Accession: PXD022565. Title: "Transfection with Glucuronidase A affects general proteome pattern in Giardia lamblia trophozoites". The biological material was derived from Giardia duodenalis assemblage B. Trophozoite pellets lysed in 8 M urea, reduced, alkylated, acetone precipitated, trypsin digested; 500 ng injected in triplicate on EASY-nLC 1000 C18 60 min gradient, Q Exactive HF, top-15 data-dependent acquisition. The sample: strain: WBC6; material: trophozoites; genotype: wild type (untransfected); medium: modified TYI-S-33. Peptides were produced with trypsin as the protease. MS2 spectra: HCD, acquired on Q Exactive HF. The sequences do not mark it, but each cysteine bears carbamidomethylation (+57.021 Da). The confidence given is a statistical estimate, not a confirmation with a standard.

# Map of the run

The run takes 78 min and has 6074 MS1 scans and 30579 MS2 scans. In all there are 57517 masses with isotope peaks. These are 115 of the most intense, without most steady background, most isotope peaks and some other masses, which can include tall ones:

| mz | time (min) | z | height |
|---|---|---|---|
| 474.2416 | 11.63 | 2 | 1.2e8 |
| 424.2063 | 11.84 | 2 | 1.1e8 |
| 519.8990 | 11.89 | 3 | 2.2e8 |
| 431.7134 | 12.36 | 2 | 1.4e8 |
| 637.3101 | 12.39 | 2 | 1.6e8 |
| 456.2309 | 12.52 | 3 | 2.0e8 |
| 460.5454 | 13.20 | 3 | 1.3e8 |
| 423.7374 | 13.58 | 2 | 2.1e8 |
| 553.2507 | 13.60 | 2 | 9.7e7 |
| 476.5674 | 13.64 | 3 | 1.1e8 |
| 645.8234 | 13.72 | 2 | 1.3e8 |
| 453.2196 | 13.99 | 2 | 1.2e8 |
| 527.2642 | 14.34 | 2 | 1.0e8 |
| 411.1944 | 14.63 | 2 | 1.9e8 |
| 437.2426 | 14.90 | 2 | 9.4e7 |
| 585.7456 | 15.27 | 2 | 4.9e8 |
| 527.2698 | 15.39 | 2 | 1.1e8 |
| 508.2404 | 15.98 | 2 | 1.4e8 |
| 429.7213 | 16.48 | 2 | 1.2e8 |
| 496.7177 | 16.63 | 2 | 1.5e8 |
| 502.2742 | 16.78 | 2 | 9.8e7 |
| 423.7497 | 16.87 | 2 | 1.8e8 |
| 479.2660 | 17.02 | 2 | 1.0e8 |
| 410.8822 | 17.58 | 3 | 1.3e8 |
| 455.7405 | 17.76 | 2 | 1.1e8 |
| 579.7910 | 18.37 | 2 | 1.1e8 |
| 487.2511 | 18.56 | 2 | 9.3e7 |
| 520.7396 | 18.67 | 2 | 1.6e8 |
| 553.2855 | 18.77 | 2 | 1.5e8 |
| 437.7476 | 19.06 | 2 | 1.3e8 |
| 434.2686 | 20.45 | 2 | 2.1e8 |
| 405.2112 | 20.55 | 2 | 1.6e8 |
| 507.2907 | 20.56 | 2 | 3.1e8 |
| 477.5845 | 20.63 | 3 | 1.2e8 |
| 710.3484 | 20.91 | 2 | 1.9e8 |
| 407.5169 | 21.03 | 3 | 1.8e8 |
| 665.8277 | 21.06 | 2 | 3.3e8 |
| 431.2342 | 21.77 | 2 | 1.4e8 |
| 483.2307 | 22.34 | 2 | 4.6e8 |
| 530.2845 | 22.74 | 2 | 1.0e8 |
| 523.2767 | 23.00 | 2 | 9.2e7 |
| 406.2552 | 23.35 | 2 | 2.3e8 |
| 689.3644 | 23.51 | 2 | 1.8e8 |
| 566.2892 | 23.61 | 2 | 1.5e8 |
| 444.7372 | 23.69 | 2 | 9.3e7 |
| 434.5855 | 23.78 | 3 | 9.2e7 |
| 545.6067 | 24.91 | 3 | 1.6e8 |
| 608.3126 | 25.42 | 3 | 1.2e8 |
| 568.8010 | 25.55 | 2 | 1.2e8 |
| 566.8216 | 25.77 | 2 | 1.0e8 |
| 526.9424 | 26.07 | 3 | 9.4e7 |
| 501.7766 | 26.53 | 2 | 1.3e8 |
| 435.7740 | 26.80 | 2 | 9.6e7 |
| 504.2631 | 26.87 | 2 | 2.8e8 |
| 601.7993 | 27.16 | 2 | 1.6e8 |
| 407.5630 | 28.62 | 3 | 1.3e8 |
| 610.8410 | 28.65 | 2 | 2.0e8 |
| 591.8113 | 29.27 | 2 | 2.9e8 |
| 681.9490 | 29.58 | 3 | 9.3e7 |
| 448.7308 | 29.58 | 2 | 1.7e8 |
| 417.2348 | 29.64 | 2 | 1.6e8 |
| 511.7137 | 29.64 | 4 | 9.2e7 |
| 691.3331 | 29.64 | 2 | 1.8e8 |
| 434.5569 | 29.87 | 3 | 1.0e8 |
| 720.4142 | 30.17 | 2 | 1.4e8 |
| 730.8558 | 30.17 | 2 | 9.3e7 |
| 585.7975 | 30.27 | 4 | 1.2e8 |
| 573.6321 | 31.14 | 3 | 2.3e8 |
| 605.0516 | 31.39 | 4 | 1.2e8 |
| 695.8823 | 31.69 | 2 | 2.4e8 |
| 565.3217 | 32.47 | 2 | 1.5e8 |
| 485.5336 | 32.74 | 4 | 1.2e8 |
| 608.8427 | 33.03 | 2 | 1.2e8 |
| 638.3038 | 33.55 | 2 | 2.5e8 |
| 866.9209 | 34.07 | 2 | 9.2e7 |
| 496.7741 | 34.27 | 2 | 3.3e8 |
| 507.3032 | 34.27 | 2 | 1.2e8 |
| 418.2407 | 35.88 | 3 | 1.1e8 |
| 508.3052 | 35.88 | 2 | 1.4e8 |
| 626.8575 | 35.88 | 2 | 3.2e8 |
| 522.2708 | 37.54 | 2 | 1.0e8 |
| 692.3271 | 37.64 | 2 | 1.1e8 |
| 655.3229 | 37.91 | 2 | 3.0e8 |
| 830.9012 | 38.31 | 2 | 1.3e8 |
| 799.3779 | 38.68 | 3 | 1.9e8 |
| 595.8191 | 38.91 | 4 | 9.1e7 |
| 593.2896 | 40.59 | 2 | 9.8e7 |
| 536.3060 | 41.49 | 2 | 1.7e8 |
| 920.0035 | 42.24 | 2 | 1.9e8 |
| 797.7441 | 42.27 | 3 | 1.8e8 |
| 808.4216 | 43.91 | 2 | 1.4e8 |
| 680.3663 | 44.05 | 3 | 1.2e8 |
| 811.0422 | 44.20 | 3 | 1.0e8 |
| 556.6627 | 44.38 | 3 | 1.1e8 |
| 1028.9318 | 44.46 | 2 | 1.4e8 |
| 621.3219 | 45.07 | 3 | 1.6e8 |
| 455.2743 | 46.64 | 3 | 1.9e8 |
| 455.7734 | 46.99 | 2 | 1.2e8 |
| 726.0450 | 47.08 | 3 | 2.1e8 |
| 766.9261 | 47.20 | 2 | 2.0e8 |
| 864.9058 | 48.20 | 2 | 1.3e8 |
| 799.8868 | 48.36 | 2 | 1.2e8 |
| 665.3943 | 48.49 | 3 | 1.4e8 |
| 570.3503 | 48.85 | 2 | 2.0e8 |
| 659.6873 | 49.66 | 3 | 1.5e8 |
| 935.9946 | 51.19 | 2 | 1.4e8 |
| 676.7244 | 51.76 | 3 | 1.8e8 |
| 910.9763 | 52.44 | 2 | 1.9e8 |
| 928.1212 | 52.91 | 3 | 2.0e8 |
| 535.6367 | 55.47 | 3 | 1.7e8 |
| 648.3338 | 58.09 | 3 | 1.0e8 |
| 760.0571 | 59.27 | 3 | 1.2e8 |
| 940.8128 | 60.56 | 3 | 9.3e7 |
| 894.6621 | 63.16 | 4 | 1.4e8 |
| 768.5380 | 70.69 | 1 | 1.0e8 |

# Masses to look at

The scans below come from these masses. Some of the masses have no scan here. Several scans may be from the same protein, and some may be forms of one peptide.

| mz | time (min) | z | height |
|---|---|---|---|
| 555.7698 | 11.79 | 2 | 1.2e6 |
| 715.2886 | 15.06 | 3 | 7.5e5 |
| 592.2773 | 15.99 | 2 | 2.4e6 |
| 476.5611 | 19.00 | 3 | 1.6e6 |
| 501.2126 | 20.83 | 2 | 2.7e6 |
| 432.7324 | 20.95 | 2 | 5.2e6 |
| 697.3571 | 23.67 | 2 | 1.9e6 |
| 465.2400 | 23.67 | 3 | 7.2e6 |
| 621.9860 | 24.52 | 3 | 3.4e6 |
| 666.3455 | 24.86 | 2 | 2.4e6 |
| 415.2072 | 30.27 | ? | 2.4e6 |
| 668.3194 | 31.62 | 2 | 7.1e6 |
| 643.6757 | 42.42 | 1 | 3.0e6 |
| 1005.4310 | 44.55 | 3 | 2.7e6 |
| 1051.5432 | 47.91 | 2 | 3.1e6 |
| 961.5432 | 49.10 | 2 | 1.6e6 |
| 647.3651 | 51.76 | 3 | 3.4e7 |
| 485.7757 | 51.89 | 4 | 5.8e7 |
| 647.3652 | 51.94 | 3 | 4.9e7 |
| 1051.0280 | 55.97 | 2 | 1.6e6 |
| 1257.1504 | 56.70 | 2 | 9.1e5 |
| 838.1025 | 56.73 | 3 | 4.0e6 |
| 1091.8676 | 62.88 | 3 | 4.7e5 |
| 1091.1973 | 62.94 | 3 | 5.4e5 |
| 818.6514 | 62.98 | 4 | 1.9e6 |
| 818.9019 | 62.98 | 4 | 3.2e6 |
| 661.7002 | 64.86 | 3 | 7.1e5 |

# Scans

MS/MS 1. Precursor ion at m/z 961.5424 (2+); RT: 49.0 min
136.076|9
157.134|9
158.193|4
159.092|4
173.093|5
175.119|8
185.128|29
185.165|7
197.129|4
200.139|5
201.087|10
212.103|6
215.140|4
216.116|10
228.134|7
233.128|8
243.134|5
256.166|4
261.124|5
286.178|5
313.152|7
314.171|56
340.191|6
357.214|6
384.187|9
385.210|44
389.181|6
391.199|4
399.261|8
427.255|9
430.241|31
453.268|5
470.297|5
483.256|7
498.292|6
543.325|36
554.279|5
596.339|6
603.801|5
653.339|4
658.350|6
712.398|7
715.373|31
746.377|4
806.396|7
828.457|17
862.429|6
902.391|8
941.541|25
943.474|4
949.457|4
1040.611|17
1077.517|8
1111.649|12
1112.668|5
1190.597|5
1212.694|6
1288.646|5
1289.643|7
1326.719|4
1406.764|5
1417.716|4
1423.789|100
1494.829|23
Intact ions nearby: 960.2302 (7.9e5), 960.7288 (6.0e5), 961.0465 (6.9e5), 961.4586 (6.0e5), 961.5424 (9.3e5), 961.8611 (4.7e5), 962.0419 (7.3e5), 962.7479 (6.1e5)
Candidate: IAEIAPNTAVLLGDIPASR with an M+1 precursor
Estimated confidence: confident
Interpreted peaks: a2 = 157.134, int. TA = 173.093, y1 = 175.119, b2 = 185.128, int. AE = 201.087, int. PN = 212.103, int. EI-CO = 215.140, int. EI = 243.134, a3 = 286.178, int. PNT = 313.152, b3 = 314.171, int. APNT = 384.187, int. AEIA = 385.210, a4 = 399.261, b4 = 427.255, y4 = 430.241, a5 = 470.297, int. PNTAV = 483.256, b5 = 498.292, y5 = 543.325, int. PNTAVL = 596.339, y6 = 658.350, y14^2 = 712.398, y7 = 715.373, y8 = 828.457, y9 = 941.541, y10 = 1040.611, y11 = 1111.649, y12 = 1212.694, y14-NH3 = 1406.764, y14 = 1423.789, y15 = 1494.829

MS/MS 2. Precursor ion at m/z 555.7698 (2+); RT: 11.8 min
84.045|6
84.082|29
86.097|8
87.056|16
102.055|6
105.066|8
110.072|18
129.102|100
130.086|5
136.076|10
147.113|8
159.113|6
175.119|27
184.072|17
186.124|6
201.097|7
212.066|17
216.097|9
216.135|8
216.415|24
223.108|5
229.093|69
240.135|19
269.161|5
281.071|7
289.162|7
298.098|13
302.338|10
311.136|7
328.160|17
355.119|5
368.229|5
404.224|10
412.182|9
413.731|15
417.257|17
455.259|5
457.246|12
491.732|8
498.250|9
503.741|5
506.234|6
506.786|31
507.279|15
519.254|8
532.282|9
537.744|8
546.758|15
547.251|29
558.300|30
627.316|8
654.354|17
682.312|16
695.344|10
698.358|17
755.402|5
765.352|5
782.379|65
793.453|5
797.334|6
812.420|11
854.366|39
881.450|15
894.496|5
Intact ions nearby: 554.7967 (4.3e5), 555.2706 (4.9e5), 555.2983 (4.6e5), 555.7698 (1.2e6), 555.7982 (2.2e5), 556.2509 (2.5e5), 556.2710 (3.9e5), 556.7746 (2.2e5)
Candidate: NNVSYDKNR with an M+1 precursor
Estimated confidence: confident
Interpreted peaks: Imm-K-NH3 = 84.082, a1 = 87.056, Imm-Y = 136.076, y1 = 175.119, a2 = 201.097, b2-NH3 = 212.066, b2 = 229.093, y2 = 289.162, b3-NH3 = 311.136, b3 = 328.160, y3 = 417.257, y8^2 = 498.250, y4 = 532.282, p-NH3^2 = 546.758, y5 = 695.344, y6-NH3 = 765.352, y6 = 782.379, y7 = 881.450

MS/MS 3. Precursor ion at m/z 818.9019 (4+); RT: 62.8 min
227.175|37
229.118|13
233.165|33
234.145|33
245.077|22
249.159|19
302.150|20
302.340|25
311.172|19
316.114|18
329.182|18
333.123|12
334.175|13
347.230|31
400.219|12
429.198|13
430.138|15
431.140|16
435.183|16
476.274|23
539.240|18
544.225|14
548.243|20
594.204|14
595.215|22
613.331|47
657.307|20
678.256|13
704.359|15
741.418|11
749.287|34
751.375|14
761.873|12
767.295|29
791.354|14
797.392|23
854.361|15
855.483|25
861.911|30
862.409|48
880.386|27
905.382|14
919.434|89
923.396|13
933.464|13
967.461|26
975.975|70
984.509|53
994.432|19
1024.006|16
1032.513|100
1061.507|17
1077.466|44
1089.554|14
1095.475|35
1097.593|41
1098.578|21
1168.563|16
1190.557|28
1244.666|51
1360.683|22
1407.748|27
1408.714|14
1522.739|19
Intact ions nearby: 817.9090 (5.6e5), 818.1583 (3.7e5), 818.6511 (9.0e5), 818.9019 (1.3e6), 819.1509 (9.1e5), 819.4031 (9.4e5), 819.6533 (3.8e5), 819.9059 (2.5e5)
Candidate: ATFDCTAINTIIIDEADYFIENKHEISK with an M+1 precursor
Estimated confidence: confident
Interpreted peaks: int. II = 227.175, int. ID = 229.118, y2 = 234.145, int. DE = 245.077, b3-H2O = 302.150, int. INT-H2O = 311.172, int. DEA = 316.114, int. INT = 329.182, int. CTA = 333.123, y3 = 347.230, int. TAIN = 400.219, int. IDEA = 429.198, int. DEAD = 431.140, b4 = 435.183, y4 = 476.274, b5 = 595.215, y5 = 613.331, b6-H2O = 678.256, y11^2 = 704.359, y6 = 741.418, b7-H2O = 749.287, y12^2 = 761.873, b7 = 767.295, y13^2 = 797.392, y7 = 855.483, y14^2 = 861.911, y14^2 isotope = 862.409, b8 = 880.386, y15^2 = 919.434, y16-NH3^2 = 967.461, y16^2 = 975.975, y8 = 984.509, b9 = 994.432, y17-NH3^2 = 1024.006, y17^2 = 1032.513, b10-H2O = 1077.466, b10 = 1095.475, y9 = 1097.593, b11-H2O = 1190.557, y10 = 1244.666, y11 = 1407.748, y12 = 1522.739

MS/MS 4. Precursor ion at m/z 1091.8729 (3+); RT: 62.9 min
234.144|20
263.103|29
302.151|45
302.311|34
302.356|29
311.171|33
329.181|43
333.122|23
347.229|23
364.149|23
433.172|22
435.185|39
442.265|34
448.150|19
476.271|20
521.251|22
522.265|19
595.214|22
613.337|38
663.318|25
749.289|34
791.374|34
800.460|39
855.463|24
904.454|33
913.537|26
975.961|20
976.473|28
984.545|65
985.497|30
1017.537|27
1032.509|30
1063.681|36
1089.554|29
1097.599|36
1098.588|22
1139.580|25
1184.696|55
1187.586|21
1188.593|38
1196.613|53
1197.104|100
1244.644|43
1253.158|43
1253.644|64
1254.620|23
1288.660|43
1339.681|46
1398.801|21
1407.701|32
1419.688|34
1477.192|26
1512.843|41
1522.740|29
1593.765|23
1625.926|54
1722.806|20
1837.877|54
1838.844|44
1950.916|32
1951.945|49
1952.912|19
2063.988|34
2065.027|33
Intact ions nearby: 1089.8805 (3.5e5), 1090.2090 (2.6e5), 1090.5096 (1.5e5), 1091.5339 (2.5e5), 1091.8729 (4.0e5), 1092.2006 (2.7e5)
Candidate: ATFDCTAIN[Deamidated]TIIIDEADYFIENKHEISK with an M+1 precursor
Estimated confidence: tentative
Other candidates: ATFDCTAINTIIIDEADYFIENKHEISK with an M+2 precursor (doubtful)
Deamidation and a 13C precursor both add about 1 Da.
Interpreted peaks (first sequence): y2 = 234.144, int. FD = 263.103, b3-H2O = 302.151, int. CTA = 333.122, y3 = 347.229, int. TFD = 364.149, b4 = 435.185, int. DCTA = 448.150, y4 = 476.271, b5 = 595.214, y5 = 613.337, b7-H2O = 749.289, y7 = 855.463, y16^2 = 975.961, y17^2 = 1032.509, y9 = 1097.599, y19^2 = 1139.580, y20-NH3^2 = 1188.593, y20^2 = 1197.104, y10 = 1244.644, y21^2 = 1253.644, y23^2 = 1339.681, y11 = 1407.701, y24^2 = 1419.688, y25^2 = 1477.192, y12 = 1522.740, y13 = 1593.765, y14 = 1722.806, y15 = 1837.877, y16 = 1950.916, y17 = 2063.988

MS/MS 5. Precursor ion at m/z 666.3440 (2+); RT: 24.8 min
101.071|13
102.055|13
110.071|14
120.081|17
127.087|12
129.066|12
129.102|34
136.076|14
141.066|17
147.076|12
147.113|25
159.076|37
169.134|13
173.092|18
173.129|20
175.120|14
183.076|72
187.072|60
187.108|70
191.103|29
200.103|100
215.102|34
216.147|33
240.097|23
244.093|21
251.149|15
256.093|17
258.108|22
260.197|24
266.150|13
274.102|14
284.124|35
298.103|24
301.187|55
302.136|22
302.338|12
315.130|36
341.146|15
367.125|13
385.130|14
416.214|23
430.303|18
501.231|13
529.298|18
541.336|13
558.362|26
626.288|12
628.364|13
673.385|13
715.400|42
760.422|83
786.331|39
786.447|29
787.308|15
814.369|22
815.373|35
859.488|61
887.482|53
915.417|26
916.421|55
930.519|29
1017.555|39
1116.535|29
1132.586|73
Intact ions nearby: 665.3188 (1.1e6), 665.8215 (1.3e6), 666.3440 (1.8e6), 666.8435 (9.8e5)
Candidate: AQDSAVSDQGILK
Estimated confidence: confident
Interpreted peaks: Imm-Q = 101.071, y1-H2O = 129.102, y1 = 147.113, b2-NH3 = 183.076, b2 = 200.103, int. DSA-H2O = 256.093, y2 = 260.197, int. DSA = 274.102, int. VSD-H2O = 284.124, b3-NH3 = 298.103, int. VSD = 302.136, b3 = 315.130, y4 = 430.303, y5-NH3 = 541.336, y5 = 558.362, y6 = 673.385, y7 = 760.422, y8 = 859.488, y9 = 930.519, y10 = 1017.555, y11 = 1132.586
Looks chimeric with: GEEQTASVIDGPK (2+, m/z 665.83): b2 = 187.072, y3 = 301.187, y4 = 416.214, y5 = 529.298, y6 = 628.364, y7 = 715.400, y9 = 887.482

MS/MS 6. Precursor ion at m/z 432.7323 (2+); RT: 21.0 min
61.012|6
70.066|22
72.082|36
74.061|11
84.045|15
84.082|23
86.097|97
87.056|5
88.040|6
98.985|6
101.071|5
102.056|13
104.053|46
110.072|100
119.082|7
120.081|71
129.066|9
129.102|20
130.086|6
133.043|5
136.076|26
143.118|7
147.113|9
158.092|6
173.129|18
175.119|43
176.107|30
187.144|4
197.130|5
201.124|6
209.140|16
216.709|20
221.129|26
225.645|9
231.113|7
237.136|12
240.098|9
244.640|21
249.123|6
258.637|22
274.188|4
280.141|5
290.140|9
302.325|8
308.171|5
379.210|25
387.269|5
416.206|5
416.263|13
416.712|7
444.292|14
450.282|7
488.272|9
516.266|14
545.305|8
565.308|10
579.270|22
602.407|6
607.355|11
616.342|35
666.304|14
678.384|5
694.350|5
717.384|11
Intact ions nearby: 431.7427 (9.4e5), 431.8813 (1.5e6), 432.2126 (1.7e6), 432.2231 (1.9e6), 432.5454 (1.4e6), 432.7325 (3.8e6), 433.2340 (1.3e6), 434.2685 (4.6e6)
Candidate: FTAELQR
Estimated confidence: confident
Interpreted peaks: Imm-T = 74.061, Imm-E-H2O = 84.045, Imm-L/I = 86.097, Imm-Q = 101.071, Imm-E = 102.056, Imm-F = 120.081, y1-NH3 = 158.092, y1 = 175.119, a2 = 221.129, b2-H2O = 231.113, b2 = 249.123, y3 = 416.263, y4 = 545.305, y5 = 616.342, y6 = 717.384
Looks chimeric with: HVAAHLSPCFR (3+, m/z 432.22): b2 = 237.136, b3 = 308.171, b4 = 379.210, b5 = 516.266, y4 = 579.270, y5 = 666.304

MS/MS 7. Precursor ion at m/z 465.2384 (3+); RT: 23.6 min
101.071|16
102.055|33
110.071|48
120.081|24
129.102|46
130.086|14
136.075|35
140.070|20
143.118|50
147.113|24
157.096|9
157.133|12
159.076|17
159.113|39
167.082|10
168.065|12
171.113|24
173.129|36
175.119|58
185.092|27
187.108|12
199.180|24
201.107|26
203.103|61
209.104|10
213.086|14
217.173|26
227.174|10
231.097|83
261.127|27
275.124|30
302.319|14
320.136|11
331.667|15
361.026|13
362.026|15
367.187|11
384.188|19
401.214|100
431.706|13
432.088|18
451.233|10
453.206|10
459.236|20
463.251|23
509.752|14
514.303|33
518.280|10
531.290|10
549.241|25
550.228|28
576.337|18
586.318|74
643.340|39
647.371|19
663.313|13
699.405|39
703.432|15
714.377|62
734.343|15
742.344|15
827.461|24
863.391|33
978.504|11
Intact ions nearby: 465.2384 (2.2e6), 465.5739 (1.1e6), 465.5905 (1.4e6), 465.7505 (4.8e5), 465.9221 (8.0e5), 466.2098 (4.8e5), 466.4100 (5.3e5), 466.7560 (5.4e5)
Candidate: QTEAHLAELPER
Estimated confidence: confident
Interpreted peaks: a1 = 101.071, Imm-E = 102.055, Imm-H = 110.071, y1 = 175.119, y3^2 = 201.107, b2-NH3 = 213.086, b5-H2O^2 = 275.124, b6-H2O^2 = 331.667, b7-H2O^2 = 367.187, y3-NH3 = 384.188, y3 = 401.214, b8-H2O^2 = 431.706, int. EAHL = 451.233, p-H2O^3 = 459.236, y4 = 514.303, y9^2 = 518.280, b5-H2O = 549.241, b5-NH3 = 550.228, y5 = 643.340, b6-NH3 = 663.313, y6 = 714.377, b7-NH3 = 734.343, y7 = 827.461, b8-NH3 = 863.391

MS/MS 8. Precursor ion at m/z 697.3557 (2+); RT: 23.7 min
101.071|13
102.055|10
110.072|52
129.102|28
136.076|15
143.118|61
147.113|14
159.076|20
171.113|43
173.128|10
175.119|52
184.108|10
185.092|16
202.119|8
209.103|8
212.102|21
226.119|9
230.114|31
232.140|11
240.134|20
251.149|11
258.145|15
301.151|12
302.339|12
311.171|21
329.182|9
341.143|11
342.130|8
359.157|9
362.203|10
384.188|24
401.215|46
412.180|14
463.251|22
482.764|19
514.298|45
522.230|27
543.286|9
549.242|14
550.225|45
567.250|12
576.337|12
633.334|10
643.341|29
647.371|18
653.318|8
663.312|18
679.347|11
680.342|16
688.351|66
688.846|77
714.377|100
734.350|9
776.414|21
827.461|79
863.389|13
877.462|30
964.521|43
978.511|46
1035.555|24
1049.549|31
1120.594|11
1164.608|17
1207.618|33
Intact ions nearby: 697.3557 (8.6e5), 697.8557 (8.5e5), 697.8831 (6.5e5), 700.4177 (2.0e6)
The same neutral mass as scan 7, in a different charge state and at about the same time. Recurring here: scan 7's y1, y3, y4, y5, y6 and y7.
Candidate: QTEAHLAELPER
Estimated confidence: confident
Interpreted peaks: a1 = 101.071, Imm-E = 102.055, Imm-H = 110.072, y1 = 175.119, a2 = 202.119, int. AH = 209.103, b2-H2O = 212.102, b2 = 230.114, int. HL = 251.149, b3-H2O = 341.143, b3-NH3 = 342.130, b3 = 359.157, y3-NH3 = 384.188, y3 = 401.215, b4-H2O = 412.180, y8^2 = 482.764, y4 = 514.298, b5-H2O = 549.242, b5-NH3 = 550.225, b5 = 567.250, y11^2 = 633.334, y5 = 643.341, b6-NH3 = 663.312, b6 = 680.342, p-H2O^2 = 688.351, p-NH3^2 = 688.846, y6 = 714.377, b7-NH3 = 734.350, y7 = 827.461, b8-NH3 = 863.389, y8 = 964.521, y9 = 1035.555, y10 = 1164.608

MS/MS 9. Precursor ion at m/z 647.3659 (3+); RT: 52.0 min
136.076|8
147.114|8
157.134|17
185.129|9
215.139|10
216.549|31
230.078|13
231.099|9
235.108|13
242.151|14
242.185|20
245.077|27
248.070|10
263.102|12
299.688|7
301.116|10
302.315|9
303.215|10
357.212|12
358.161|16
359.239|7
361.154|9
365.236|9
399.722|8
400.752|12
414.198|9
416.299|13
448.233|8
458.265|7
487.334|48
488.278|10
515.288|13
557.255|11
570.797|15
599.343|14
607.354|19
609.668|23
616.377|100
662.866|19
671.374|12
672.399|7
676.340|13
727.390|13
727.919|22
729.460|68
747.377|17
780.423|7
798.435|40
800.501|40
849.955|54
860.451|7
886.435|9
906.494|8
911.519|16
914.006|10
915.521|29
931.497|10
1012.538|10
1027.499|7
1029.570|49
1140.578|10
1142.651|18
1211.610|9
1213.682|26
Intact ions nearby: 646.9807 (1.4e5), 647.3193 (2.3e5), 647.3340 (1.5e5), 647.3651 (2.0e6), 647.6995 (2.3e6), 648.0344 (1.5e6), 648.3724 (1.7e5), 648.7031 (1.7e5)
Candidate: LKDELQALNDALEALRK
Estimated confidence: confident
Interpreted peaks: y1 = 147.114, int. AL-CO = 157.134, int. AL = 185.129, int. ND = 230.078, int. LQ = 242.151, b2 = 242.185, int. DE = 245.077, y5-H2O^2 = 299.688, int. NDA = 301.116, y2 = 303.215, b3 = 357.212, int. DEL = 358.161, y6^2 = 365.236, b7^2 = 399.722, y7^2 = 400.752, int. ALND = 414.198, y3 = 416.299, y8^2 = 458.265, y4 = 487.334, y9^2 = 515.288, b10^2 = 570.797, b5 = 599.343, y11^2 = 607.354, y16^3 = 609.668, y5 = 616.377, b12^2 = 662.866, y12^2 = 671.374, b6 = 727.390, y13^2 = 727.919, y6 = 729.460, b7-H2O = 780.423, b7 = 798.435, y7 = 800.501, y15^2 = 849.955, b8 = 911.519, y16^2 = 914.006, y8 = 915.521, y9-NH3 = 1012.538, y9 = 1029.570, b10 = 1140.578, y10 = 1142.651, b11 = 1211.610, y11 = 1213.682

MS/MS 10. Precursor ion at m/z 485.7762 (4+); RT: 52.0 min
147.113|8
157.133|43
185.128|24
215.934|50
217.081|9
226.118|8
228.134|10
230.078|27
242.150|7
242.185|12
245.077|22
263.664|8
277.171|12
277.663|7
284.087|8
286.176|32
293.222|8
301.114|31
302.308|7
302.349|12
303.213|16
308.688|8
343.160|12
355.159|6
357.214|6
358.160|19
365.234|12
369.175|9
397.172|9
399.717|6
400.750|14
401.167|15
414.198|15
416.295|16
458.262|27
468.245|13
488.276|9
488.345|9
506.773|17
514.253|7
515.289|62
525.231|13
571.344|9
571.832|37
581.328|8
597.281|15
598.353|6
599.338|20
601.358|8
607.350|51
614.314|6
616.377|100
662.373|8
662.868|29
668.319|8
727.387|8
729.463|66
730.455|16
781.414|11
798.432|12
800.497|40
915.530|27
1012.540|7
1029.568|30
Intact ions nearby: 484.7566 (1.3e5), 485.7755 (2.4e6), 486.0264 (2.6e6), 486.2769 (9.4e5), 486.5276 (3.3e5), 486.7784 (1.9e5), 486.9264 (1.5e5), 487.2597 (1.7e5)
Same neutral mass as scan 9, at another charge and at about the same time. The peaks in common include scan 9's y6^2, y7, y7^2, y8, y8^2, y9, y9^2 and y11^2.
Candidate: LKDELQALNDALEALRK
Estimated confidence: confident
Interpreted peaks: y1 = 147.113, int. AL-CO = 157.133, int. AL = 185.128, int. DE-CO = 217.081, int. LN = 228.134, int. ND = 230.078, int. LQ = 242.150, b2 = 242.185, int. DE = 245.077, int. NDA = 301.114, y2 = 303.213, y5^2 = 308.688, int. LND = 343.160, b3 = 357.214, int. DEL = 358.160, y6^2 = 365.234, b7^2 = 399.717, y7^2 = 400.750, int. ALND = 414.198, y3 = 416.295, y8^2 = 458.262, b4-H2O = 468.245, y9-NH3^2 = 506.773, y9^2 = 515.289, a5 = 571.344, y10^2 = 571.832, b5-H2O = 581.328, y11-H2O^2 = 598.353, b5 = 599.338, y11^2 = 607.350, y5 = 616.377, y12-H2O^2 = 662.373, b12^2 = 662.868, b6 = 727.387, y6 = 729.463, b7-NH3 = 781.414, b7 = 798.432, y7 = 800.497, y8 = 915.530, y9-NH3 = 1012.540, y9 = 1029.568

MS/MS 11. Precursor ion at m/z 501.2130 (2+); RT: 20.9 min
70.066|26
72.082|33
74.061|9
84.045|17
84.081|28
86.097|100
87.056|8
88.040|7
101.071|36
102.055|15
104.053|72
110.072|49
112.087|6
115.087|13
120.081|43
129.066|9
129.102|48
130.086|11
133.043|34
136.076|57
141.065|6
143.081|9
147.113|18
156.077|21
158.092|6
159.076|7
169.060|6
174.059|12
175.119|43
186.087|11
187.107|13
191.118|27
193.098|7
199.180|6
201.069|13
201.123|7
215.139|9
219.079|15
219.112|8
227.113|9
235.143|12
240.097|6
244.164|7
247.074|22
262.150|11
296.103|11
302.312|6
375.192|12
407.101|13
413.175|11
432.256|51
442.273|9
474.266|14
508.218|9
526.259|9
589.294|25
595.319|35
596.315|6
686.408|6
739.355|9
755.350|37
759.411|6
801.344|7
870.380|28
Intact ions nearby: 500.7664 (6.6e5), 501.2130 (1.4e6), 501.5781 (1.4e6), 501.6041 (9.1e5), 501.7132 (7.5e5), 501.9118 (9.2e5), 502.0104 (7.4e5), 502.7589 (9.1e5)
Candidate: MDCYGISR
Estimated confidence: confident
Interpreted peaks: Imm-L/I = 86.097, Imm-D = 88.040, Imm-M = 104.053, Imm-R-NH3 = 112.087, Imm-C(cam) = 133.043, Imm-Y = 136.076, y1-NH3 = 158.092, y1 = 175.119, a2 = 219.079, b2 = 247.074, y2 = 262.150, b3 = 407.101, y4 = 432.256, y5 = 595.319, y6 = 755.350, y7 = 870.380

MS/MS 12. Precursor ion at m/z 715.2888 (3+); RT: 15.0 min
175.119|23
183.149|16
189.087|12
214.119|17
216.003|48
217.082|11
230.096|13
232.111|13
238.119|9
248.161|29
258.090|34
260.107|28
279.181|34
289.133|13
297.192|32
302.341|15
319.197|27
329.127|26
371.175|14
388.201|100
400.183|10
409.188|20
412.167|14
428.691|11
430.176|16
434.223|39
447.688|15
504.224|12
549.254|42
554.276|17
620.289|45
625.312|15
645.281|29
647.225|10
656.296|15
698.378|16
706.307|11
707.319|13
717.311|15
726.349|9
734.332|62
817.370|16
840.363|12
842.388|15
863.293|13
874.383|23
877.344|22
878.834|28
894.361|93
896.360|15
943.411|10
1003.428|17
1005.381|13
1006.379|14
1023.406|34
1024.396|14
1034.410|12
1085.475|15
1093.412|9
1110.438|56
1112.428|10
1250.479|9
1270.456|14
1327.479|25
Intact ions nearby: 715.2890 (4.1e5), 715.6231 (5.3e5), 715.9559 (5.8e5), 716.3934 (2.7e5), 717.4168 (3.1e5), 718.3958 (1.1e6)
Candidate: KCVPCATGCSECNADDATK
Estimated confidence: confident
Interpreted peaks: int. SE-CO = 189.087, int. SE = 217.082, int. PC-CO = 230.096, int. CV-CO = 232.111, y2 = 248.161, int. PC = 258.090, int. CV = 260.107, b2 = 289.133, y3 = 319.197, int. PCA = 329.127, b3-NH3 = 371.175, b3 = 388.201, b7-H2O^2 = 400.183, b7^2 = 409.188, b8-H2O^2 = 428.691, int. PCAT = 430.176, y4 = 434.223, y8^2 = 447.688, y5 = 549.254, y6 = 620.289, b5 = 645.281, int. PCATGC = 647.225, y7-NH3 = 717.311, y7 = 734.332, b7 = 817.370, b8 = 874.383, y8-NH3 = 877.344, y16^2 = 878.834, y8 = 894.361, y9-NH3 = 1006.379, y9 = 1023.406, b9 = 1034.410, y10-NH3 = 1093.412, y10 = 1110.438, y11 = 1270.456, y12 = 1327.479

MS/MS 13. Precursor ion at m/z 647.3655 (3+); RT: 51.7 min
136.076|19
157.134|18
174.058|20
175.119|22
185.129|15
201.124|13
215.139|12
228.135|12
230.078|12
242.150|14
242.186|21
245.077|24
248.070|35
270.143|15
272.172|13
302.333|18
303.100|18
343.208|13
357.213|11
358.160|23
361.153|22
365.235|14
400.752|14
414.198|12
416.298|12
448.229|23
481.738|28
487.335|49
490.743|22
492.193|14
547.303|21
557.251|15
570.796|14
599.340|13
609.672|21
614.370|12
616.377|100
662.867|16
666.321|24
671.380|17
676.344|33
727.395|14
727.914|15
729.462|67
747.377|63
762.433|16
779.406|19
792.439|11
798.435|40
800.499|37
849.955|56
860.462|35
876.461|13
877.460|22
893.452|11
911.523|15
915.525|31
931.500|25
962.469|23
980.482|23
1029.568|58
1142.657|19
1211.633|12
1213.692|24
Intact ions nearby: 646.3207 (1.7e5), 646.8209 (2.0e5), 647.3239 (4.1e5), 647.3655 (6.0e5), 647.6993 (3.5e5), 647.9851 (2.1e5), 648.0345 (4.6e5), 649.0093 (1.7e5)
The same neutral mass as scan 10, in a different charge state and at about the same time. Recurring here: that scan's y3, y5, y6, y6^2, y7, y7^2, y8 and y9.
Candidate: LKDELQALNDALEALRK
Estimated confidence: confident
Interpreted peaks: int. AL-CO = 157.134, int. AL = 185.129, int. LN = 228.135, int. ND = 230.078, int. LQ = 242.150, b2 = 242.186, int. DE = 245.077, b3 = 357.213, int. DEL = 358.160, y6^2 = 365.235, y7^2 = 400.752, int. ALND = 414.198, y3 = 416.298, y4 = 487.335, b10^2 = 570.796, b5 = 599.340, y16^3 = 609.672, y5 = 616.377, y12^2 = 671.380, b6 = 727.395, y13^2 = 727.914, y6 = 729.462, y14^2 = 792.439, b7 = 798.435, y7 = 800.499, y15^2 = 849.955, b8 = 911.523, y8 = 915.525, y9 = 1029.568, y10 = 1142.657, b11 = 1211.633, y11 = 1213.692

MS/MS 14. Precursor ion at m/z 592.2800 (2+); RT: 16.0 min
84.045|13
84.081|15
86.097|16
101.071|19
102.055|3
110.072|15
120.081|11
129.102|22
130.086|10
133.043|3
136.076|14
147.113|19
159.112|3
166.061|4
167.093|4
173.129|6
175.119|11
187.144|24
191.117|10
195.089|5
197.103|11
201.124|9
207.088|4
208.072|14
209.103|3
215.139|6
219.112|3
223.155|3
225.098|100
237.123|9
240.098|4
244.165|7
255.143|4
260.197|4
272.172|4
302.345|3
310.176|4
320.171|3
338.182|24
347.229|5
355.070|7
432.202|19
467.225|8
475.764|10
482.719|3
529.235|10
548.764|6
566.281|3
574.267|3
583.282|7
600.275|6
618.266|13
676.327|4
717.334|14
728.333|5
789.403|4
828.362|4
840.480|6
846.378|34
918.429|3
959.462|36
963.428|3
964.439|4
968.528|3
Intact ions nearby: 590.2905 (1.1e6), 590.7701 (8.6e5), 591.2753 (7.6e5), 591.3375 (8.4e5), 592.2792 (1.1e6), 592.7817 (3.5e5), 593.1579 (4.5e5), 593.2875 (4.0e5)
Candidate: SHIEVADCPR
Estimated confidence: confident
Interpreted peaks: Imm-E-H2O = 84.045, Imm-L/I = 86.097, Imm-E = 102.055, Imm-H = 110.072, Imm-C(cam) = 133.043, y1 = 175.119, a2 = 197.103, b2-H2O = 207.088, b2 = 225.098, y2-NH3 = 255.143, y2 = 272.172, b3-H2O = 320.171, b3 = 338.182, y3 = 432.202, b4 = 467.225, y9^2 = 548.764, y5 = 618.266, y6 = 717.334, y7-H2O = 828.362, y7 = 846.378, y8 = 959.462

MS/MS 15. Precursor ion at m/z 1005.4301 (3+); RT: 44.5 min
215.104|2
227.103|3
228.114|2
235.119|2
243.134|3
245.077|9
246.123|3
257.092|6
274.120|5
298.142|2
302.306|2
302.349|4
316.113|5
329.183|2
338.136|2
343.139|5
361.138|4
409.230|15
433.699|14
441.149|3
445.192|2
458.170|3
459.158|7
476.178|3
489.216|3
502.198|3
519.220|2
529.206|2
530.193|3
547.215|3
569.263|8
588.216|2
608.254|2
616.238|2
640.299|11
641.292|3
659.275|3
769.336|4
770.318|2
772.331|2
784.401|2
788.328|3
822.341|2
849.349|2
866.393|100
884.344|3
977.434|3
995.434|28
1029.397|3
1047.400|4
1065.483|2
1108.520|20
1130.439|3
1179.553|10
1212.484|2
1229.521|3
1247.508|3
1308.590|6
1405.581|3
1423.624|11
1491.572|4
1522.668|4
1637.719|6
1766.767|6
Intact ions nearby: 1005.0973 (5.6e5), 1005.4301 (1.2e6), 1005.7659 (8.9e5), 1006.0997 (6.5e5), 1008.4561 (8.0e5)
Candidate: WSSDASSYYTVEDVDEALEPEACPHR with an M+1 precursor
Estimated confidence: confident
Interpreted peaks: int. DV = 215.104, int. EP = 227.103, int. PH = 235.119, int. LE = 243.134, int. ED = 245.077, a2 = 246.123, b2 = 274.120, int. DEA = 316.113, int. SSY = 338.136, b3-H2O = 343.139, int. SSDA = 361.138, y3 = 409.230, y7^2 = 433.699, int. TVED = 445.192, b4-H2O = 458.170, b4 = 476.178, y8-H2O^2 = 489.216, a5 = 519.220, b5-H2O = 529.206, b5 = 547.215, y4 = 569.263, b6-H2O = 616.238, y5 = 640.299, y6 = 769.336, y7 = 866.393, b8 = 884.344, y8-H2O = 977.434, y8 = 995.434, b9-H2O = 1029.397, b9 = 1047.400, y18^2 = 1065.483, y9 = 1108.520, b10-H2O = 1130.439, y10 = 1179.553, b11-H2O = 1229.521, b11 = 1247.508, y11 = 1308.590, y25-NH3^2 = 1405.581, y12 = 1423.624, b13 = 1491.572, y13 = 1522.668, y14 = 1637.719, y15 = 1766.767

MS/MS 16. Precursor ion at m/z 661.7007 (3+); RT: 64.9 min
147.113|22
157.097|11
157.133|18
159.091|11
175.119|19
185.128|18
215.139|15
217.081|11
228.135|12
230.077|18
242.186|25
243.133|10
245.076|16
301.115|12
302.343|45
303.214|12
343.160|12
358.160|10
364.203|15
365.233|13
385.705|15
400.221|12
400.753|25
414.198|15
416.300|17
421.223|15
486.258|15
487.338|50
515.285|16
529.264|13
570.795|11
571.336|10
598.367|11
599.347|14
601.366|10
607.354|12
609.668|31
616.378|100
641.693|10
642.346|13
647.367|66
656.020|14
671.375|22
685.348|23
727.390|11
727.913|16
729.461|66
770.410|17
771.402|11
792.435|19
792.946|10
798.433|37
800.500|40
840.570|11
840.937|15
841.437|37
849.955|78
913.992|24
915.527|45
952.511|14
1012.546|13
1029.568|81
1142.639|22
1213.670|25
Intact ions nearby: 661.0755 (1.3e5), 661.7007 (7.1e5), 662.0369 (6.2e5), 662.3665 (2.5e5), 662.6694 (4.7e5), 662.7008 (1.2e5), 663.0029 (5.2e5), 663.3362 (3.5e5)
Compared with scan 9, this peptide measures about 43.00 Da heavier. The peaks in common include scan 9's y10, y11, y11^2, y12^2, y13^2, y15^2, y16^2 and y16^3. Moved by the same mass, divided by the ion's charge: scan 9's b3 to 400.221, b5 to 642.346, b6 to 770.410, b7 to 841.437, b7^2 to 421.223.
Candidate: [Carbamyl]-LKDELQALNDALEALRK
Estimated confidence: fairly confident
Interpreted peaks: y1 = 147.113, b1 = 157.097, int. AL-CO = 157.133, int. AL = 185.128, int. EL-CO = 215.139, int. DE-CO = 217.081, int. LN = 228.135, int. ND = 230.077, int. EL = 243.133, int. DE = 245.076, int. NDA = 301.115, y2 = 303.214, int. LND = 343.160, int. DEL = 358.160, y6^2 = 365.233, b6^2 = 385.705, b3 = 400.221, y7^2 = 400.753, int. ALND = 414.198, y3 = 416.300, b7^2 = 421.223, int. KDEL = 486.258, y4 = 487.338, y9^2 = 515.285, b4 = 529.264, y5-H2O = 598.367, y5-NH3 = 599.347, y11^2 = 607.354, y16^3 = 609.668, y5 = 616.378, b5 = 642.346, p-NH3^3 = 656.020, y12^2 = 671.375, y13^2 = 727.913, y6 = 729.461, b6 = 770.410, y14^2 = 792.435, y7 = 800.500, b15^2 = 840.937, b7 = 841.437, y15^2 = 849.955, y16^2 = 913.992, y8 = 915.527, y9-NH3 = 1012.546, y9 = 1029.568, y10 = 1142.639, y11 = 1213.670

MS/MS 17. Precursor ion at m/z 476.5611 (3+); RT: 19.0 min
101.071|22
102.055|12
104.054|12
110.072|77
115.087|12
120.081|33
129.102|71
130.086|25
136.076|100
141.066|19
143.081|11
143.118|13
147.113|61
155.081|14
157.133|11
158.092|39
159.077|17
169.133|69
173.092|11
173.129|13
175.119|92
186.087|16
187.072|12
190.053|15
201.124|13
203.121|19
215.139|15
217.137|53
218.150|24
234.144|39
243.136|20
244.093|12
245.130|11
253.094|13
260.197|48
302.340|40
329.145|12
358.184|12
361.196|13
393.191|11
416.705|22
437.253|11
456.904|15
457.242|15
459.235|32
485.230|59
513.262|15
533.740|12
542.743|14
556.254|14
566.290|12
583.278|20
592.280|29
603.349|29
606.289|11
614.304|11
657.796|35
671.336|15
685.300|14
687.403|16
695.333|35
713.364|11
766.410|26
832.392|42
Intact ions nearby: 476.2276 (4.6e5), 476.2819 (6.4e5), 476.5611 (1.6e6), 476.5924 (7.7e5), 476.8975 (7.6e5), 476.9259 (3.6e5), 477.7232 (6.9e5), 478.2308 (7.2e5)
Candidate: IMVDHHEEYVR
Estimated confidence: confident
Interpreted peaks: Imm-E = 102.055, Imm-M = 104.054, Imm-H = 110.072, Imm-Y = 136.076, y1-NH3 = 158.092, y1 = 175.119, a2 = 217.137, b2 = 245.130, int. DH = 253.094, y6^2 = 416.705, y3 = 437.253, b4 = 459.235, y7^2 = 485.230, y8-H2O^2 = 533.740, y8^2 = 542.743, y4 = 566.290, y9-H2O^2 = 583.278, y9^2 = 592.280, y10^2 = 657.796, y5 = 695.333, y6 = 832.392

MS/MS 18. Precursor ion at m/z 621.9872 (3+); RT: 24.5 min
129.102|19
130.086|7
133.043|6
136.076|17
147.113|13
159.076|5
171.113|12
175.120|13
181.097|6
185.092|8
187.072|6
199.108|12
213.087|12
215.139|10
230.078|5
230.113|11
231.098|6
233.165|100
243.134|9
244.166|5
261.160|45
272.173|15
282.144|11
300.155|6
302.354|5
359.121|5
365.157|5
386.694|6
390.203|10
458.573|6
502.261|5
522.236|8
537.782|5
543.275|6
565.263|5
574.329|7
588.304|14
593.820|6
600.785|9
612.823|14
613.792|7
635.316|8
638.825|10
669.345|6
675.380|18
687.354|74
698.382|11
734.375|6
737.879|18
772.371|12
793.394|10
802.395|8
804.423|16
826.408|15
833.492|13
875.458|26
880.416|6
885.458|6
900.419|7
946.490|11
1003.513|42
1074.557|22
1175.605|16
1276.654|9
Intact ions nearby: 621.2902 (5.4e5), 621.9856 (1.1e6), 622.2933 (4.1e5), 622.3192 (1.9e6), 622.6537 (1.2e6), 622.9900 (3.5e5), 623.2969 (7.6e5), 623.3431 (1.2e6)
Candidate: FLETPTTAGAAETSSKPR
Estimated confidence: confident
Interpreted peaks: int. TP-CO = 171.113, y1 = 175.120, int. TP-H2O = 181.097, int. TP = 199.108, int. ET-H2O = 213.087, int. LE-CO = 215.139, int. TAG = 230.113, int. ET = 231.098, a2 = 233.165, int. LE = 243.134, b2 = 261.160, y2 = 272.173, int. TPT-H2O = 282.144, int. TPT = 300.155, b3 = 390.203, y10^2 = 502.261, y11^2 = 537.782, y5 = 574.329, b5 = 588.304, y13^2 = 638.825, y6 = 675.380, y14^2 = 687.354, y15^2 = 737.879, y16-H2O^2 = 793.394, y16^2 = 802.395, y7 = 804.423, y8 = 875.458, y9 = 946.490, y10 = 1003.513, y11 = 1074.557, y12 = 1175.605, y13 = 1276.654

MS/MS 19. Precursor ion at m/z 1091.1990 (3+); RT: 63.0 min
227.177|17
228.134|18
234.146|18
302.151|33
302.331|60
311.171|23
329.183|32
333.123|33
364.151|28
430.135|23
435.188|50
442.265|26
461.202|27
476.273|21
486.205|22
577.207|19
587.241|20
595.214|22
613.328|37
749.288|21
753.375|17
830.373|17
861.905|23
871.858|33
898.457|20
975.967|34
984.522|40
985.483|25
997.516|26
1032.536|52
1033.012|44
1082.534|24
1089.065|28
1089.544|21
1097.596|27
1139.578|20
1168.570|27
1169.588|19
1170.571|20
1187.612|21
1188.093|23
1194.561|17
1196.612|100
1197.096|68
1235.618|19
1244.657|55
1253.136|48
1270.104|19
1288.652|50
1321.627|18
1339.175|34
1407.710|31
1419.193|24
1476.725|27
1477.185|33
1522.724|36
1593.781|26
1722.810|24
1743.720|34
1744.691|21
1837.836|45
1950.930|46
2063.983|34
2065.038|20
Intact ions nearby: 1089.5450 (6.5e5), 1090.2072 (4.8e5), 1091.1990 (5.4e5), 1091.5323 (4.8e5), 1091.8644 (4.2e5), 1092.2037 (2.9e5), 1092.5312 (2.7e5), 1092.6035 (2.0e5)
Candidate: ATFDCTAINTIIIDEADYFIENKHEISK
Estimated confidence: confident
Interpreted peaks: int. IN = 228.134, y2 = 234.146, b3-H2O = 302.151, int. TFD = 364.151, b4 = 435.188, int. INTI = 442.265, y4 = 476.273, b5-H2O = 577.207, b5 = 595.214, y5 = 613.328, b7-H2O = 749.288, y12-NH3^2 = 753.375, y14^2 = 861.905, y16^2 = 975.967, y8 = 984.522, y17^2 = 1032.536, y18^2 = 1089.065, y9 = 1097.596, y19^2 = 1139.578, y20-H2O^2 = 1187.612, y20-NH3^2 = 1188.093, y20^2 = 1196.612, y10 = 1244.657, y21^2 = 1253.136, y22^2 = 1288.652, b12 = 1321.627, y23^2 = 1339.175, y11 = 1407.710, y24^2 = 1419.193, y25^2 = 1476.725, y12 = 1522.724, y13 = 1593.781, y14 = 1722.810, y15 = 1837.836, y16 = 1950.930, y17 = 2063.983

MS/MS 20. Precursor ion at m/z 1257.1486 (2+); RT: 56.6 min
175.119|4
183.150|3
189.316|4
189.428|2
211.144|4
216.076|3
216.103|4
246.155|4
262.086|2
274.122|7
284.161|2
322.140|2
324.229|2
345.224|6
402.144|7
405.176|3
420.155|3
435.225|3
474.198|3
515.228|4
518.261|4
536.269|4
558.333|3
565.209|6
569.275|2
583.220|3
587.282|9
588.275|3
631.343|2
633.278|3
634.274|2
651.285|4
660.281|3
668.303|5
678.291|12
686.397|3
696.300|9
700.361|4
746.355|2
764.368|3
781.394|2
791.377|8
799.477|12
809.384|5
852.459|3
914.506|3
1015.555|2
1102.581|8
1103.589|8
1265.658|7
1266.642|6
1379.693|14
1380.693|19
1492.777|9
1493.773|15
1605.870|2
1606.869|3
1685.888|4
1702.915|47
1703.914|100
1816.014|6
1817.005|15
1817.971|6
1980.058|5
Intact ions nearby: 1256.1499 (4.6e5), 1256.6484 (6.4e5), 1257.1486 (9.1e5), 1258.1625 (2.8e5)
Candidate: ICTGTYLPIINYSTDLQNVVAR with an M+2 precursor
Estimated confidence: fairly confident
Other candidates: ICTGTYLPIIN[Deamidated]YSTDLQNVVAR with an M+1 precursor (doubtful)
Deamidation and a 13C precursor both add about 1 Da.
Interpreted peaks (first sequence): y1 = 175.119, y2 = 246.155, b2 = 274.122, int. GTY = 322.140, int. LPI = 324.229, y3 = 345.224, int. CTGT = 420.155, int. GTYL = 435.225, b5-H2O = 515.228, y5 = 558.333, a6 = 668.303, b6-H2O = 678.291, y6 = 686.397, b6 = 696.300, a7 = 781.394, b7-H2O = 791.377, y7 = 799.477, b7 = 809.384, y8 = 914.506, y9 = 1015.555, y10 = 1102.581, y10 isotope = 1103.589, y11 = 1265.658, y12 = 1379.693, y12 isotope = 1380.693, y13 = 1492.777, y13 isotope = 1493.773, y14 = 1605.870, y14 isotope = 1606.869, y15-NH3 = 1685.888, y15 = 1702.915, y15 isotope = 1703.914, y16 = 1816.014, y16 isotope = 1817.005

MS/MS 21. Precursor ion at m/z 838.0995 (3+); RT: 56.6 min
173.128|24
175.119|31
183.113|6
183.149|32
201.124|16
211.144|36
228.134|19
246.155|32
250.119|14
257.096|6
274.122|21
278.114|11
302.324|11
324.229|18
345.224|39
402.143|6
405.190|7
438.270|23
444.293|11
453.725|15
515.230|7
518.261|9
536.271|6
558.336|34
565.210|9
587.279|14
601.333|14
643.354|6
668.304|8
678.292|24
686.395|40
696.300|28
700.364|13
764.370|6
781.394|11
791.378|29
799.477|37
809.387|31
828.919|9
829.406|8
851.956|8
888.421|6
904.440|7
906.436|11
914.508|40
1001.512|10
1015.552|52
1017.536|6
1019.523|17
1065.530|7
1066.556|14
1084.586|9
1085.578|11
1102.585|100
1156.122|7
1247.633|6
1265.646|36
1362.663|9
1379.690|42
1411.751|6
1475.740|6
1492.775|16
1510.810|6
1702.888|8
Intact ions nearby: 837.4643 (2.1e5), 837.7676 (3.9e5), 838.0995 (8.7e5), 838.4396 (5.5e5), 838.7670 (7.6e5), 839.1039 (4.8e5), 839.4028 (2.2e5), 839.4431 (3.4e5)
Candidate: ICTGTYLPIINYSTDLQNVVAR with an M+1 precursor
Estimated confidence: confident
Interpreted peaks: y1 = 175.119, int. LP-CO = 183.149, int. LP = 211.144, int. IN = 228.134, y2 = 246.155, int. NY-CO = 250.119, b2 = 274.122, int. NY = 278.114, int. LPI = 324.229, y3 = 345.224, int. PIIN = 438.270, y4 = 444.293, b5-H2O = 515.230, y5 = 558.336, int. PIINY = 601.333, a6 = 668.304, b6-H2O = 678.292, y6 = 686.395, b6 = 696.300, a7 = 781.394, b7-H2O = 791.378, y7 = 799.477, b7 = 809.387, y15^2 = 851.956, b8-H2O = 888.421, b8 = 906.436, y8 = 914.508, b9-H2O = 1001.512, y9 = 1015.552, b9 = 1019.523, y10 = 1102.585, y11-H2O = 1247.633, y11 = 1265.646, y12-NH3 = 1362.663, y12 = 1379.690, y13-NH3 = 1475.740, y13 = 1492.775

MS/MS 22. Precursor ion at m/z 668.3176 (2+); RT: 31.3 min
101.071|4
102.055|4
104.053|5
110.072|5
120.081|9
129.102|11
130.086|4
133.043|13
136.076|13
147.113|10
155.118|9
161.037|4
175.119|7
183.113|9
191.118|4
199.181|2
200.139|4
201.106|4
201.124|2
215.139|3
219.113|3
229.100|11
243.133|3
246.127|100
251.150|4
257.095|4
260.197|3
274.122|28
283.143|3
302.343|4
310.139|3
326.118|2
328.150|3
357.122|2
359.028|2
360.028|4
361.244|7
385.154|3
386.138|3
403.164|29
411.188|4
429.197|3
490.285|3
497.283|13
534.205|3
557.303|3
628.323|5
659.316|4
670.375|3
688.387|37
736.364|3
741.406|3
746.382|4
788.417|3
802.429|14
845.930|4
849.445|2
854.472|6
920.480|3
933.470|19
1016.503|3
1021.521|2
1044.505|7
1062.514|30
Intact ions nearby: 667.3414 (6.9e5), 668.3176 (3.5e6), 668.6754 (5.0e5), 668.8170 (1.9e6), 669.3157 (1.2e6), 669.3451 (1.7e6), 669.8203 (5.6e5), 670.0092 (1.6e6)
Candidate: CLEMNPTETLK
Estimated confidence: confident
Interpreted peaks: Imm-E = 102.055, Imm-M = 104.053, y1-H2O = 129.102, y1-NH3 = 130.086, a1 = 133.043, y1 = 147.113, int. TL = 215.139, int. LE = 243.133, a2 = 246.127, y2 = 260.197, b2 = 274.122, int. PTE-H2O = 310.139, int. PTE = 328.150, y3 = 361.244, b3-H2O = 385.154, b3 = 403.164, int. PTET = 429.197, y4 = 490.285, b4 = 534.205, p-H2O^2 = 659.316, y6-H2O = 670.375, y6 = 688.387, y7 = 802.429, y8 = 933.470, y9-H2O = 1044.505, y9 = 1062.514

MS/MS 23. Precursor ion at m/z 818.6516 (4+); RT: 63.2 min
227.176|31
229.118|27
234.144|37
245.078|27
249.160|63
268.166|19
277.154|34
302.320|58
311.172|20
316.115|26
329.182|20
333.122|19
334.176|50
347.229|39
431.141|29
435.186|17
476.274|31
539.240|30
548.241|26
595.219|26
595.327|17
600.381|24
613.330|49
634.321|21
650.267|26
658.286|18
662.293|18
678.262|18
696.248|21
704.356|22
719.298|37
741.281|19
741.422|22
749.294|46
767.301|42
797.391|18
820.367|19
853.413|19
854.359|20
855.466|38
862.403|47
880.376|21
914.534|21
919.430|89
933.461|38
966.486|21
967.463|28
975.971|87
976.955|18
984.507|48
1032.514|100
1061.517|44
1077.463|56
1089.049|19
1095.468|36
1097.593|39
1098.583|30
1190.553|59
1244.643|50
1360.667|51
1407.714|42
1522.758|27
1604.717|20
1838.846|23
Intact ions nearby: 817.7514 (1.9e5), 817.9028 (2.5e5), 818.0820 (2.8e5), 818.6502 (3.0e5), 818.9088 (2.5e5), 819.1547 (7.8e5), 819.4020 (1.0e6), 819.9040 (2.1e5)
The same neutral mass as scan 19, in a different charge state and at about the same time. The peaks in common include that scan's y5, y8, y9, y10, y11, y16^2, y17^2 and y18^2.
Candidate: ATFDCTAINTIIIDEADYFIENKHEISK
Estimated confidence: confident
Interpreted peaks: int. II = 227.176, int. ID = 229.118, y2 = 234.144, int. DE = 245.078, int. INT-H2O = 311.172, int. DEA = 316.115, int. INT = 329.182, int. CTA = 333.122, y3 = 347.229, int. DEAD = 431.141, b4 = 435.186, y4 = 476.274, b5 = 595.219, y5-H2O = 595.327, y5 = 613.330, b6-H2O = 678.262, y11^2 = 704.356, y6 = 741.422, b7-H2O = 749.294, b7 = 767.301, y13^2 = 797.391, y14-NH3^2 = 853.413, y7 = 855.466, b8 = 880.376, y15^2 = 919.430, y8-H2O = 966.486, y16-NH3^2 = 967.463, y16^2 = 975.971, y8 = 984.507, y17^2 = 1032.514, b10-H2O = 1077.463, y18^2 = 1089.049, b10 = 1095.468, y9 = 1097.593, b11-H2O = 1190.553, y10 = 1244.643, y11 = 1407.714, y12 = 1522.758

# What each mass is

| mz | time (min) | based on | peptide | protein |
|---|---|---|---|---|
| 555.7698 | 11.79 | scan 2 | NNVSYDKNR with an M+1 precursor | Nucleolar protein 56 (A0A132NZV7) |
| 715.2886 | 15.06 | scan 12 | KCVPCATGCSECNADDATK | - |
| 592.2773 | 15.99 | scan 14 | SHIEVADCPR | - |
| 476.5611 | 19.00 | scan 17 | IMVDHHEEYVR | Nucleolar protein 56 (A0A132NZV7) |
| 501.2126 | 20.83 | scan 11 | MDCYGISR | Nucleolar protein 56 (A0A132NZV7) |
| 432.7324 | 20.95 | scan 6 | FTAELQR | Nucleolar protein 56 (A0A132NZV7) |
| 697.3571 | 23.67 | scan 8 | QTEAHLAELPER | - |
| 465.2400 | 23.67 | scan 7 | QTEAHLAELPER | - |
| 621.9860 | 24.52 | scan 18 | FLETPTTAGAAETSSKPR | - |
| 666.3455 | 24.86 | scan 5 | AQDSAVSDQGILK | - |
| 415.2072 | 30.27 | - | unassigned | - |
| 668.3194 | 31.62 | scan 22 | CLEMNPTETLK | - |
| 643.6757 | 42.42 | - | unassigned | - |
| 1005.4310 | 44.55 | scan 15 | WSSDASSYYTVEDVDEALEPEACPHR with an M+1 precursor | - |
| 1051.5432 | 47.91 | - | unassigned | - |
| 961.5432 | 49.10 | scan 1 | IAEIAPNTAVLLGDIPASR with an M+1 precursor | Nucleolar protein 56 (A0A132NZV7) |
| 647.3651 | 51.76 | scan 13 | LKDELQALNDALEALRK | - |
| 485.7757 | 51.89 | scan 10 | LKDELQALNDALEALRK | - |
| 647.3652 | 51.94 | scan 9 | LKDELQALNDALEALRK | - |
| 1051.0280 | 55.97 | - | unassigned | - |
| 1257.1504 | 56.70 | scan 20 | ICTGTYLPIINYSTDLQNVVAR with an M+2 precursor | - |
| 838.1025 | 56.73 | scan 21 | ICTGTYLPIINYSTDLQNVVAR with an M+1 precursor | - |
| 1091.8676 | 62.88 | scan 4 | ATFDCTAIN[Deamidated]TIIIDEADYFIENKHEISK with an M+1 precursor (uncertain) | - |
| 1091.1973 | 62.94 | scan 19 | ATFDCTAINTIIIDEADYFIENKHEISK | - |
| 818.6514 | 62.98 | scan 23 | ATFDCTAINTIIIDEADYFIENKHEISK | - |
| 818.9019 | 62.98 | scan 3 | ATFDCTAINTIIIDEADYFIENKHEISK with an M+1 precursor | - |
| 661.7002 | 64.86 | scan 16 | [Carbamyl]-LKDELQALNDALEALRK | - |

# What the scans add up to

- Scans 1, 2, 6, 11 and 17: 5 peptides of Nucleolar protein 56 (QR46_0315, A0A132NZV7). These scans cover residues 26-32, 151-159, 199-209, 291-309 and 385-392 of its 502 residues.